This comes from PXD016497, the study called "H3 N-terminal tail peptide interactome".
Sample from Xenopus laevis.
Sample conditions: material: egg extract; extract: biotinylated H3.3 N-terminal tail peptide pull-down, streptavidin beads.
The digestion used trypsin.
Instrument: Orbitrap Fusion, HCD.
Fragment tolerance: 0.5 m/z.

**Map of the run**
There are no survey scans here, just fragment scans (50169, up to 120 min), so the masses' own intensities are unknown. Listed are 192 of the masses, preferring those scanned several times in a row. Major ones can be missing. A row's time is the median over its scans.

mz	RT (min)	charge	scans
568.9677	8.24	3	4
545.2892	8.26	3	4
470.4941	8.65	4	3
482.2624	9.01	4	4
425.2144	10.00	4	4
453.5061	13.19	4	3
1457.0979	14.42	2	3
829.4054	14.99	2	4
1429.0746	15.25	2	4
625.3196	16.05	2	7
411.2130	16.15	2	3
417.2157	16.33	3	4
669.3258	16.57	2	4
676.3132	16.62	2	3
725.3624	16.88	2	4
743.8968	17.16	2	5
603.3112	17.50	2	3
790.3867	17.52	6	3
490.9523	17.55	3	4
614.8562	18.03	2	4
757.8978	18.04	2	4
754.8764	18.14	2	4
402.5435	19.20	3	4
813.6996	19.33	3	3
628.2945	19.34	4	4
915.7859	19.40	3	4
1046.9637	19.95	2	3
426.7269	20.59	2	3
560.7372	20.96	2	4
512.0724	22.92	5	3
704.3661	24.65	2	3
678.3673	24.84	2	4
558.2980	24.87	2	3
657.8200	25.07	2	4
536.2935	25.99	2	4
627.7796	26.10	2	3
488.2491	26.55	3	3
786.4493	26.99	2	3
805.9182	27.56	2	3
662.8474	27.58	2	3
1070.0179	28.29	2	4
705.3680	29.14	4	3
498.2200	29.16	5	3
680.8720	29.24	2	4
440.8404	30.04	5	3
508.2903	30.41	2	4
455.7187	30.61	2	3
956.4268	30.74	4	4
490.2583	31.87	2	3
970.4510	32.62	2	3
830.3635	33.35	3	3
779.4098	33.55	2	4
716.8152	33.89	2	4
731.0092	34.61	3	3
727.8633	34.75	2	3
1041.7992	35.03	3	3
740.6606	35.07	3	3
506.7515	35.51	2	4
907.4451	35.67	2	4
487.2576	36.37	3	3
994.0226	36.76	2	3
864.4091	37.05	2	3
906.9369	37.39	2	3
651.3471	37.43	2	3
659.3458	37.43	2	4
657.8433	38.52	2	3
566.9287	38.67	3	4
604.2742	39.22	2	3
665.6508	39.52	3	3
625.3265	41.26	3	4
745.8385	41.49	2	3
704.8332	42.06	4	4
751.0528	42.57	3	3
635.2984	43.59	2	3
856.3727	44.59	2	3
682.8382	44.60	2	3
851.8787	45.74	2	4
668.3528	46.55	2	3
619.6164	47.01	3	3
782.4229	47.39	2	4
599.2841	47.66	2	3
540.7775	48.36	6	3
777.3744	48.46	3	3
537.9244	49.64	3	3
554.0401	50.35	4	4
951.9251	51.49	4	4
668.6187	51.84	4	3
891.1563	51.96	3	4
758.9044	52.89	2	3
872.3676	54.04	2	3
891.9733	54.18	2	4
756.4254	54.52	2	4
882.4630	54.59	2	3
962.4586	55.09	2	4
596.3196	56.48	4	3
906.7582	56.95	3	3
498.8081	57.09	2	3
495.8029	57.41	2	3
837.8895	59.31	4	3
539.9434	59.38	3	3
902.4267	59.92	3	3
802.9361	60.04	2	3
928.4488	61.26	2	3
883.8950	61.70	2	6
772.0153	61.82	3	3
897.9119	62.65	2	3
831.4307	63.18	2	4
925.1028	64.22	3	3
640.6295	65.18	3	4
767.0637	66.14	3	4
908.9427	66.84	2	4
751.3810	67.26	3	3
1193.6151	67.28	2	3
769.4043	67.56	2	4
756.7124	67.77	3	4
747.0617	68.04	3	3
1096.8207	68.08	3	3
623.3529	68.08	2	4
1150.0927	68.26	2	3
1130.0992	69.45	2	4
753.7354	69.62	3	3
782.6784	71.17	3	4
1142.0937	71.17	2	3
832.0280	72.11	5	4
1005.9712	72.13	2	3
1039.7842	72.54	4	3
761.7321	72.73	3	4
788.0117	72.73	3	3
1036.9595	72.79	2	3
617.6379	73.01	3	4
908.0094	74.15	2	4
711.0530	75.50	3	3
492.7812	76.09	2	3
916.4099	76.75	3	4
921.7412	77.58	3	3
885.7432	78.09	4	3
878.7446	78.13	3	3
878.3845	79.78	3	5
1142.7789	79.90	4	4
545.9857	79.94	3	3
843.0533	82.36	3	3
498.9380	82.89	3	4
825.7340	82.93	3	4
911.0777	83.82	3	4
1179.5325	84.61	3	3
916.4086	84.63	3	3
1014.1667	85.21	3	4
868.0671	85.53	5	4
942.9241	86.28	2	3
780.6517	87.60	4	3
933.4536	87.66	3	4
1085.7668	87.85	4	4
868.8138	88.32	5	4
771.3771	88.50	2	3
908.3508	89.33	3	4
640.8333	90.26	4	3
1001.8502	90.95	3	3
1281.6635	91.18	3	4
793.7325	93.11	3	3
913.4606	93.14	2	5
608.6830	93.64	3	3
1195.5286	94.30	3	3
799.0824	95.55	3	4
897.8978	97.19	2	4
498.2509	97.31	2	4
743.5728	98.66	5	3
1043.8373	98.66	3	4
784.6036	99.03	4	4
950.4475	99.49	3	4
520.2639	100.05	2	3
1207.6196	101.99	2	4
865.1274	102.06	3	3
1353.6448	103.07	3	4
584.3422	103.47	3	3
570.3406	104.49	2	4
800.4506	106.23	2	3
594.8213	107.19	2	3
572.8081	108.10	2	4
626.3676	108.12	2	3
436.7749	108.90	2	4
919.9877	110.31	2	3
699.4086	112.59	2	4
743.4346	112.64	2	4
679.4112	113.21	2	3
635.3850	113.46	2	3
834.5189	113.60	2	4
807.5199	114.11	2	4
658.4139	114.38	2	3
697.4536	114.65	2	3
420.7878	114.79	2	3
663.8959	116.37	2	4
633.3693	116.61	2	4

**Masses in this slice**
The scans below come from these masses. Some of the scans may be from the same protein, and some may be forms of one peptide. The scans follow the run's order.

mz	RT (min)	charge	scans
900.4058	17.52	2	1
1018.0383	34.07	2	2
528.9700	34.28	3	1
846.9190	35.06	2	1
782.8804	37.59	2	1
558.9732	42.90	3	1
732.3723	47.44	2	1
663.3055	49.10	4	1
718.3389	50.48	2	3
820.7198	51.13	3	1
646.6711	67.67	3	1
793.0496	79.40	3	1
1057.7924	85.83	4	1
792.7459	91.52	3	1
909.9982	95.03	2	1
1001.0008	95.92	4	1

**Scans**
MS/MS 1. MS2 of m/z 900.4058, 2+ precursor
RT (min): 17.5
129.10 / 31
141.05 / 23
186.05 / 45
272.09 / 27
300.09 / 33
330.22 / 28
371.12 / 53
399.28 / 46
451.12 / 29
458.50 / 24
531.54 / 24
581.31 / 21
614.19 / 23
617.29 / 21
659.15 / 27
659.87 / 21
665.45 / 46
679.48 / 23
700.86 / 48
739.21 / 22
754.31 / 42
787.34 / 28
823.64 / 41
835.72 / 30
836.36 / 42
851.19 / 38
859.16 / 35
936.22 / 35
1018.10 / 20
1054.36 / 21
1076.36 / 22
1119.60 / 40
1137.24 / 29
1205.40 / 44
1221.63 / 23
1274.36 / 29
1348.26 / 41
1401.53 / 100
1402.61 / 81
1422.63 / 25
Matched peaks:
y10 1076.36
y11 +E 1205.40
y13 +PV 1401.53
b2 +NA 186.05
b3 +N 300.09
b4 +V 399.28
a4 371.12
y2 or a3 272.09
y13 isotope 1402.61
Sequence: NANVPVESDTDEEGAPR [90%]

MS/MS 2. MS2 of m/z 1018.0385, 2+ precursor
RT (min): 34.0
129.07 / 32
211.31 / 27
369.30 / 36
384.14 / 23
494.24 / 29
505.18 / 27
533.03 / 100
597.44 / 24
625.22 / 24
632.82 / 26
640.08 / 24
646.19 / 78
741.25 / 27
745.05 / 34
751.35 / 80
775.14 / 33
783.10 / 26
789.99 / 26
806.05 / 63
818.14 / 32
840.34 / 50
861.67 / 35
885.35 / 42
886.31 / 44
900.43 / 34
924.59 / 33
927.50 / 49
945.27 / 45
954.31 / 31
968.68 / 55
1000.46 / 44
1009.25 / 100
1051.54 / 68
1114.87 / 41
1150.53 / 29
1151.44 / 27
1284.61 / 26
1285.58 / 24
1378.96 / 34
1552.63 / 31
Matched peaks:
y4 494.24
y6 +QE 751.35
y9 +GKD 1051.54
y10 +V 1150.53
y12 +VE 1378.96
y15++ +GDK 840.34
y18++ +SGL 968.68
b9 885.35
b13 1284.61
b18++ 945.27
y1-H2O 129.07
b7-NH3 or y11++ 640.08
p-H2O++ 1009.25
b13 isotope 1285.58
Sequence: VSGLGDKVEVGKDQEFTVK [99%]

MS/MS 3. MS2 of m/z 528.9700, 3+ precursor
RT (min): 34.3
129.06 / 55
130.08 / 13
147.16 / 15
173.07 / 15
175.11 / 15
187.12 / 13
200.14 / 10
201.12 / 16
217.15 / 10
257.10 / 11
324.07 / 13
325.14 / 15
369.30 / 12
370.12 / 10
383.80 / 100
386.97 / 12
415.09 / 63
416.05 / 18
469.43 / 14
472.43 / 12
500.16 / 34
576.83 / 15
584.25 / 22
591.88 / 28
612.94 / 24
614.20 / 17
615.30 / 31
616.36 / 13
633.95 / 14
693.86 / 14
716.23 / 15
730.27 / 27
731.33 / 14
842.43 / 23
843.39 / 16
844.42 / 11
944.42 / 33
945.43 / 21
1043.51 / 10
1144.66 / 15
Matched peaks:
y1 +K 147.16
y6 615.30
y7 +D 730.27
y9 +TI 944.42
y10 +V 1043.51
y11 +T 1144.66
y14++ +GAL 693.86
b3 +AGA 200.14
b4 +G 257.10
b2 or y1-H2O 129.06
y6 isotope 616.36
y7 isotope 731.33
y9 isotope 945.43
Sequence: AGAGALTVTIDGPSKVK [99%]

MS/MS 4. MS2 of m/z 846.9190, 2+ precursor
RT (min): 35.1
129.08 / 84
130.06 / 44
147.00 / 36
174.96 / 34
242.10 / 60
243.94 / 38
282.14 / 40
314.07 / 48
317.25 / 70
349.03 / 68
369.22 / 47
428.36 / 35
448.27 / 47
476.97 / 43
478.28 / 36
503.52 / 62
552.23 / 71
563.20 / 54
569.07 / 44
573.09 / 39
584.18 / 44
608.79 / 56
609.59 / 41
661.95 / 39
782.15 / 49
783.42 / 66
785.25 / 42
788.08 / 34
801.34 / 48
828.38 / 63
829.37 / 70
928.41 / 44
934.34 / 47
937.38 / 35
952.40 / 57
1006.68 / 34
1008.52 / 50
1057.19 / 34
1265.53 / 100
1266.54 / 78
Matched peaks:
y1 +K 147.00
y3 +TT 349.03
y4 +V 448.27
y5 +D 563.20
y9 934.34
y12 +DSE 1265.53
b4 428.36
y1-H2O 129.08
b3-H2O 282.14
y12 isotope 1266.54
Sequence: VSLQDSEGNTVDVTTK [90%]

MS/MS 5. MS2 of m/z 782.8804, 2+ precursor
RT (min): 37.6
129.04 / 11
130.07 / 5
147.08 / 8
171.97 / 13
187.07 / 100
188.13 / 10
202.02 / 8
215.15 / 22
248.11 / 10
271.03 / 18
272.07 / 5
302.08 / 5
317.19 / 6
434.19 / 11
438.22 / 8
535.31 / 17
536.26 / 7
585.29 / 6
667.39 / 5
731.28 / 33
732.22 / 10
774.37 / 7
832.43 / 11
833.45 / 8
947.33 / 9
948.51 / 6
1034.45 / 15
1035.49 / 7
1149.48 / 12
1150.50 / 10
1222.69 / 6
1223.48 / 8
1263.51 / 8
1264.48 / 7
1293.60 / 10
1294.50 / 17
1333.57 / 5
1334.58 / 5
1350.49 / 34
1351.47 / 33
Matched peaks:
y1 +K 147.08
y2 +T 248.11
y3 +W 434.19
y4 +T 535.31
y6 +PV 731.28
y7 +T 832.43
y8 +D 947.33
y9 +S 1034.45
y10 +D 1149.48
y11 +N 1263.51
y12 +S 1350.49
b2 +TI 215.15
b3 +S 302.08
y1-H2O 129.04
y12-NH3 1333.57
a2 187.07
y4 isotope 536.26
y6 isotope 732.22
y8 isotope 948.51
y9 isotope 1035.49
y10 isotope 1150.50
y11 isotope 1264.48
y12-NH3 isotope 1334.58
y12 isotope 1351.47
Sequence: TISNDSDTPVTWTK [99%]

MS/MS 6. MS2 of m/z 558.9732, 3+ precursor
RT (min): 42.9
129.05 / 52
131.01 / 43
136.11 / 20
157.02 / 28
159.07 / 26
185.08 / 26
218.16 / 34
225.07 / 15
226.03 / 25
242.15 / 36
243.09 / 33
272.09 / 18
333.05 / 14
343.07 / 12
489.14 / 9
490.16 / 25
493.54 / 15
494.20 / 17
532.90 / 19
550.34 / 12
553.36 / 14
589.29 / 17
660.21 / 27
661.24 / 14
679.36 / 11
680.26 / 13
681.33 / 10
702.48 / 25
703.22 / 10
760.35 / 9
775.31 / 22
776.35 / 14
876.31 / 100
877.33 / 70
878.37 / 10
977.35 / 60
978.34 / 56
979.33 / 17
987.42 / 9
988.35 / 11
Matched peaks:
y2 +AK 218.16
y3 +D 333.05
y6 +FTV 680.26
y9 +PAE 977.35
y13++ 702.48
b2 +TG 159.07
b3 +L 272.09
b4 +A 343.07
y1-H2O 129.05
a2 131.01
y9++ or b10-H2O++ 489.14
Sequence: TGLAINKPAEFTVDAK [99%]

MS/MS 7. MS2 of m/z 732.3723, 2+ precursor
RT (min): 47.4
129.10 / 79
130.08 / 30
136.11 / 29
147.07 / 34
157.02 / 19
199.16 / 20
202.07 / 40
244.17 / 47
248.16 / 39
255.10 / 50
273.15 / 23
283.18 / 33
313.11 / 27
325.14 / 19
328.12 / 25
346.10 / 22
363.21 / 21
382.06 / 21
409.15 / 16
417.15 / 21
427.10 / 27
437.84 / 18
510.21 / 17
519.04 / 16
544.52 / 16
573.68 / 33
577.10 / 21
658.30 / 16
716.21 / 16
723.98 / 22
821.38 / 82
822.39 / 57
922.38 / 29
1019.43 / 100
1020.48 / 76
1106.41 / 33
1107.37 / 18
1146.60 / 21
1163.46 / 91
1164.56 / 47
Matched peaks:
y1 +K 147.07
y2 +T 248.16
y3 +D 363.21
y5 +TI 577.10
y7 +PF 821.38
y8 +T 922.38
y9 +P 1019.43
y9++ 510.21
y10 +S 1106.41
y11 +G 1163.46
b3 +GGS 202.07
y1-H2O 129.10
y3-NH3 346.10
y11-NH3 1146.60
b4-H2O 283.18
b6-H2O 427.10
a4 273.15
a6 417.15
y9 isotope 1020.48
y10 isotope 1107.37
y11 isotope 1164.56
Sequence: GGSVGSPTPFTIDTK [99%]

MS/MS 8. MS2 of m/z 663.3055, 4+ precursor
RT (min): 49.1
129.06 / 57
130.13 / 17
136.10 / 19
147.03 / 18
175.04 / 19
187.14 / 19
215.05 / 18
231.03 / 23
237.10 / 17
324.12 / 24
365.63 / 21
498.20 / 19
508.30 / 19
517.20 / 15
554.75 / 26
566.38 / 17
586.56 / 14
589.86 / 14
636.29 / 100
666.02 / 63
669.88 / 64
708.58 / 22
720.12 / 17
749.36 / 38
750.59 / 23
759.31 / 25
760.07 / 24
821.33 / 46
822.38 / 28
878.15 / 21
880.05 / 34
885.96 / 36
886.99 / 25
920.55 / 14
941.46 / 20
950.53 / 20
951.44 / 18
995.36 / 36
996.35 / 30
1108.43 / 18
Matched peaks:
y1 +R 175.04
y4 +YAV 508.30
y8 995.36
y8++ 498.20
y9 +I 1108.43
y9++ 554.75
y11++ +TE 669.88
b2 +VH 237.10
b3 +S 324.12
b8 749.36
b17++ 885.96
b18++ +E 950.53
b18-H2O++ 941.46
y5 or b7 636.29
imm Y 136.10
Sequence: VHSPSGALEECCVTEIDEDKYAVR [99%]

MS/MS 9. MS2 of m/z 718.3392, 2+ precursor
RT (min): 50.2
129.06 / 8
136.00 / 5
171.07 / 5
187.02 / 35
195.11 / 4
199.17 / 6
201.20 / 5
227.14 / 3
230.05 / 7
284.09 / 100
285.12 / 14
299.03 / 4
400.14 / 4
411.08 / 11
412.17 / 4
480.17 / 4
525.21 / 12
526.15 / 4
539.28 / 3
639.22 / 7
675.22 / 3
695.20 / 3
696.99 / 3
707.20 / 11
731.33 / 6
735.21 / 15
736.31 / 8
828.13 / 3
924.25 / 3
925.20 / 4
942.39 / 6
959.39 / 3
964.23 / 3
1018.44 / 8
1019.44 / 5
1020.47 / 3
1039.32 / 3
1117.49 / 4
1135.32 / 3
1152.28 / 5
Matched peaks:
y2 +PA 187.02
y3 +P 284.09
y10 1018.44
b2 +ND 230.05
b8 828.13
b9 +N 942.39
b10 +P 1039.32
b3-H2O 299.03
b4-H2O 400.14
b7-H2O 695.20
b9-H2O 924.25
b9-NH3 925.20
y10 isotope 1019.44
Sequence: NDSTPPTDNPLPPA [99%]

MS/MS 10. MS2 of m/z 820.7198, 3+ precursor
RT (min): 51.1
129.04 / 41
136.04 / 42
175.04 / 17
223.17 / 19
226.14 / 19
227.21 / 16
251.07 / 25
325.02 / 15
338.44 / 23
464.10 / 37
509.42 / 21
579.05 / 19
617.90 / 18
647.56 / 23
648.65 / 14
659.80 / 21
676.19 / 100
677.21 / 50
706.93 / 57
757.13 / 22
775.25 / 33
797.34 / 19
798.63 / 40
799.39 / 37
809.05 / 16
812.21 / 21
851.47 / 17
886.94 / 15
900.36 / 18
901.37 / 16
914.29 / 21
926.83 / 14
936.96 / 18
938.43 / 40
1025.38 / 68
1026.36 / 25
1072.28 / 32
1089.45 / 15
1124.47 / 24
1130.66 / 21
Matched peaks:
y1 +R 175.04
y4 +MTG 464.10
y5 +D 579.05
y6 +P 676.19
y7 +V 775.25
y8 +Y 938.43
y9 +S 1025.38
y10 +V 1124.47
b8 914.29
b10 +GT 1072.28
b12-H2O++ 659.80
imm Y 136.04
y6 isotope 677.21
y9 isotope 1026.36
Sequence: ATIRDNQDGTYTVSYVPDMTGR [99%]

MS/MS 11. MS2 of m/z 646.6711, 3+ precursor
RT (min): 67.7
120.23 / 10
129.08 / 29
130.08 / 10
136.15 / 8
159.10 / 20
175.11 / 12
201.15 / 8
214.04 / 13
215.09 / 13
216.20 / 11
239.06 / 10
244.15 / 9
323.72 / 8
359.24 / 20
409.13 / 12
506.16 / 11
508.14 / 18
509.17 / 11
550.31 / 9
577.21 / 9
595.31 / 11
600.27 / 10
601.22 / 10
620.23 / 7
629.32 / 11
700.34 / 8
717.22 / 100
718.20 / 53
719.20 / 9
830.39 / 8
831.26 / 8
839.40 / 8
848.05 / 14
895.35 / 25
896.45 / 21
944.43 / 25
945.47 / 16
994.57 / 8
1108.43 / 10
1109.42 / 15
Matched peaks:
y1 +R 175.11
y4 +SPF 506.16
y5 +N 620.23
y6 +P 717.22
y6++ 359.24
y7 +I 830.39
y8 +N 944.43
b2 +HT 239.06
b2++ 120.23
b4 +AV 409.13
b5 +V 508.14
b6 +S 595.31
b9 +WGG 895.35
b10 +V 994.57
b11 +N 1108.43
y6-NH3 700.34
b6-H2O 577.21
imm W 159.10
y6 isotope 718.20
y8 isotope 945.47
Sequence: HTAVVSWGGVNIPNSPFR [99%]

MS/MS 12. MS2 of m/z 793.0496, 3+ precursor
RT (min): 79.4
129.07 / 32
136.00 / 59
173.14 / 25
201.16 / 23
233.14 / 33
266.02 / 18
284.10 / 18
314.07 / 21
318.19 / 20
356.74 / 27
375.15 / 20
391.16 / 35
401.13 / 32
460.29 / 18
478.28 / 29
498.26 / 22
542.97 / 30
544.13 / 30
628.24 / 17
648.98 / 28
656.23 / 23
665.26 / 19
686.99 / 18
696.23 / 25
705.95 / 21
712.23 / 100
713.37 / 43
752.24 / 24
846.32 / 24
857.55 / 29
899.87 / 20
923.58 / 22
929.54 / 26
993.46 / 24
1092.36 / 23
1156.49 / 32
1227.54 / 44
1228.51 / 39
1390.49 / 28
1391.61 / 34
Matched peaks:
y3 +PFK 391.16
y4 +S 478.28
y6 +PH 712.23
y6++ 356.74
y11 1227.54
y12 +Y 1390.49
y12++ 696.23
y13++ +L 752.24
b3 +EGP 284.10
y1-H2O 129.07
y4-H2O 460.29
y12-H2O++ 686.99
y16-H2O++ 899.87
b3-H2O 266.02
b5-NH3 544.13
b6-H2O 656.23
a8 846.32
imm Y 136.00
y6 isotope 713.37
y11 isotope 1228.51
Sequence: EGPYNISLLYGDDEVPHSPFK [90%]

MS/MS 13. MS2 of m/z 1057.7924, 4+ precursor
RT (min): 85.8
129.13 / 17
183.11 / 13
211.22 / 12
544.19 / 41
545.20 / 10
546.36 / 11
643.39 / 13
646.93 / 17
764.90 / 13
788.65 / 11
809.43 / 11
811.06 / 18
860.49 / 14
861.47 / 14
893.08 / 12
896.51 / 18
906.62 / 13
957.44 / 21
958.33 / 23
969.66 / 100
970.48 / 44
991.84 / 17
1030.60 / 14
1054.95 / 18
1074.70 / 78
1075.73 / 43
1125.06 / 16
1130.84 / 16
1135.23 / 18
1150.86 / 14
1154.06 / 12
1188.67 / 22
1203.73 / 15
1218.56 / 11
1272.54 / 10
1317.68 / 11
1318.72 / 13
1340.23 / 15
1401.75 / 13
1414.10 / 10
Matched peaks:
y8 860.49
y9 +P 957.44
y19++ 969.66
y19+++ 646.93
y21++ +PI 1074.70
y25+++ 861.47
b5 643.39
b10 1218.56
b11 +V 1317.68
b17++ 991.84
y1-H2O 129.13
Sequence: FIPREEGPYEVEVTYDGVPIPGSPFPVEAVPSTNPSKVK [90%]

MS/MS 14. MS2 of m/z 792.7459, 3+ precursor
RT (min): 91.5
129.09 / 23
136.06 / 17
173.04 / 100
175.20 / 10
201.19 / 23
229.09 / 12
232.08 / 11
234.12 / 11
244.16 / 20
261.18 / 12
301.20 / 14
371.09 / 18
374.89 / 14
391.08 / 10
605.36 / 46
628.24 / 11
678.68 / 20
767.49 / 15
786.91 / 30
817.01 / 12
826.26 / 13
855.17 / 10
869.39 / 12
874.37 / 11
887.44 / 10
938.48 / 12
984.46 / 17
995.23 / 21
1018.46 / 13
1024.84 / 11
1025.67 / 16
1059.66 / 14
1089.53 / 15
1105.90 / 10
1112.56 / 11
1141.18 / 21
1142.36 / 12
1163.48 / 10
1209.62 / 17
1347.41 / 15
Matched peaks:
y7 887.44
y9 +EF 1163.48
y13++ 767.49
y14++ +V 817.01
y15++ +N 874.37
y16++ +E 938.48
y17++ +L 995.23
y1-H2O 129.09
y7-H2O 869.39
b3-NH3 371.09
a2 232.08
p-H2O+++ 786.91
Sequence: QMQLENVSVALEFLDRENIK [90%]

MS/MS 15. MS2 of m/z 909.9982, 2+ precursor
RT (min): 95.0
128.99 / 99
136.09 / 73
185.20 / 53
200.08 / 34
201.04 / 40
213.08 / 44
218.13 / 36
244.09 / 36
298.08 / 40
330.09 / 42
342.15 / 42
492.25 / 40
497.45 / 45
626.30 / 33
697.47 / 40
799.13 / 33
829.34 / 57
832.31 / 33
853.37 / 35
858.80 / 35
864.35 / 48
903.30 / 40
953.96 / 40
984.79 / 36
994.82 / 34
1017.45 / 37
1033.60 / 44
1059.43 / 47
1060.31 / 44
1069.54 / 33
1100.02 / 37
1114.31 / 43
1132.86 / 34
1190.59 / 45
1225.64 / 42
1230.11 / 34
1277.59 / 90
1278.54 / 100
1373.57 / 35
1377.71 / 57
Matched peaks:
y2 +AK 218.13
y9 829.34
y11 +ET 1059.43
y12 +M 1190.59
y13 +S 1277.59
y17++ 853.37
b2 +IS 201.04
y1-H2O 128.99
y2-H2O 200.08
Sequence: ISLEVSMETGGLSALIAK [90%]

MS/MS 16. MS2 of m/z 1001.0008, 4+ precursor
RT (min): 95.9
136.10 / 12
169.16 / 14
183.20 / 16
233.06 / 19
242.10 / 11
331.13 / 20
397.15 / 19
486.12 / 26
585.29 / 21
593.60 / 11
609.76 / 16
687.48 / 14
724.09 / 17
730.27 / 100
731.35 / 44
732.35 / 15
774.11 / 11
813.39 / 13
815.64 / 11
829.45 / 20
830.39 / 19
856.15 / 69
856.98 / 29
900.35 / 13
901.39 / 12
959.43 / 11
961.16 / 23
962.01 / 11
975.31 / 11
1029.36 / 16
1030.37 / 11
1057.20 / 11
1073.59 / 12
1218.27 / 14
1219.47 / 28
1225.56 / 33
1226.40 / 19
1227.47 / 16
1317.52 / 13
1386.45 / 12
Compared with scan 13, the neutral mass is about 227.17 Da lighter. Shared peaks include that scan's b11. Shifted by that mass, divided by the ion's charge: that scan's y9 to 730.27 (y7 here), y19++ to 856.15 (y17++ here), y21++ to 961.16 (y19++ here).
Matched peaks:
y3 +PSK 331.13
y7 730.27
y9 +AV 900.35
y10 +E 1029.36
y12 +PV 1225.56
y17++ 856.15
y19++ +PI 961.16
b10++ 609.76
b11 +V 1317.52
b12++ +E 724.09
a2 233.06
y8 or b7 829.45
imm Y 136.10
y7 isotope 731.35
y10 isotope 1030.37
y12 isotope 1226.40
Sequence: FIPREEGPYEVEVTYDGVPIPGSPFPVEAVPSTNPSK [90%]

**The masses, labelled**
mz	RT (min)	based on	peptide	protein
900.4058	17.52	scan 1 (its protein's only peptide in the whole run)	NANVPVESDTDEEGAPR	nmd3 (rests on one peptide)
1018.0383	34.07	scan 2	VSGLGDKVEVGKDQEFTVK	Filamin-A isoform X1 (A0A8J1LP05)
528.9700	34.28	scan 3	AGAGALTVTIDGPSKVK	Filamin-A isoform X1 (A0A8J1LP05)
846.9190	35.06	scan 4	VSLQDSEGNTVDVTTK	Filamin-A isoform X1 (A0A8J1LP05)
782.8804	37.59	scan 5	TISNDSDTPVTWTK	Uncharacterized protein (A0A974H3D2)
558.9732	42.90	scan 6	TGLAINKPAEFTVDAK	Filamin-A isoform X1 (A0A8J1LP05)
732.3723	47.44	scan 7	GGSVGSPTPFTIDTK	Filamin-A isoform X1 (A0A8J1LP05)
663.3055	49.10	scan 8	VHSPSGALEECCVTEIDEDKYAVR	Filamin-A isoform X1 (A0A8J1LP05)
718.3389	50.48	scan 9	NDSTPPTDNPLPPA	Uncharacterized protein (A0A974H3D2)
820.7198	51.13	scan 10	ATIRDNQDGTYTVSYVPDMTGR	Filamin-A isoform X1 (A0A8J1LP05)
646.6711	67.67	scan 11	HTAVVSWGGVNIPNSPFR	Filamin-A isoform X1 (A0A8J1LP05)
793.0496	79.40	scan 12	EGPYNISLLYGDDEVPHSPFK	Filamin-A isoform X1 (A0A8J1LP05)
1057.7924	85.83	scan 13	FIPREEGPYEVEVTYDGVPIPGSPFPVEAVPSTNPSKVK	Filamin-A isoform X1 (A0A8J1LP05)
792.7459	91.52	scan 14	QMQLENVSVALEFLDRENIK	Filamin-A isoform X1 (A0A8J1LP05)
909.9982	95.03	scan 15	ISLEVSMETGGLSALIAK	Uncharacterized protein (A0A974H3D2)
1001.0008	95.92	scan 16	FIPREEGPYEVEVTYDGVPIPGSPFPVEAVPSTNPSK	Filamin-A isoform X1 (A0A8J1LP05)

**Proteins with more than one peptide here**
- Scans 2, 3, 4, 6, 7, 8, 10, 11, 12, 13, 14 and 16: 12 peptides of Filamin-A isoform X1 (LOC108699999, A0A8J1LP05). These scans cover residues 99-118, 684-699, 708-723, 742-759, 975-993, 1032-1070, 1078-1092, 1515-1535, 1593-1614, 2365-2388 and 2454-2470 of its 2644 residues.
- Scans 5, 9 and 15: 3 peptides of Uncharacterized protein (XELAEV_18044446mg, A0A974H3D2). These scans cover residues 211-224, 246-263 and 328-341 of its 341 residues.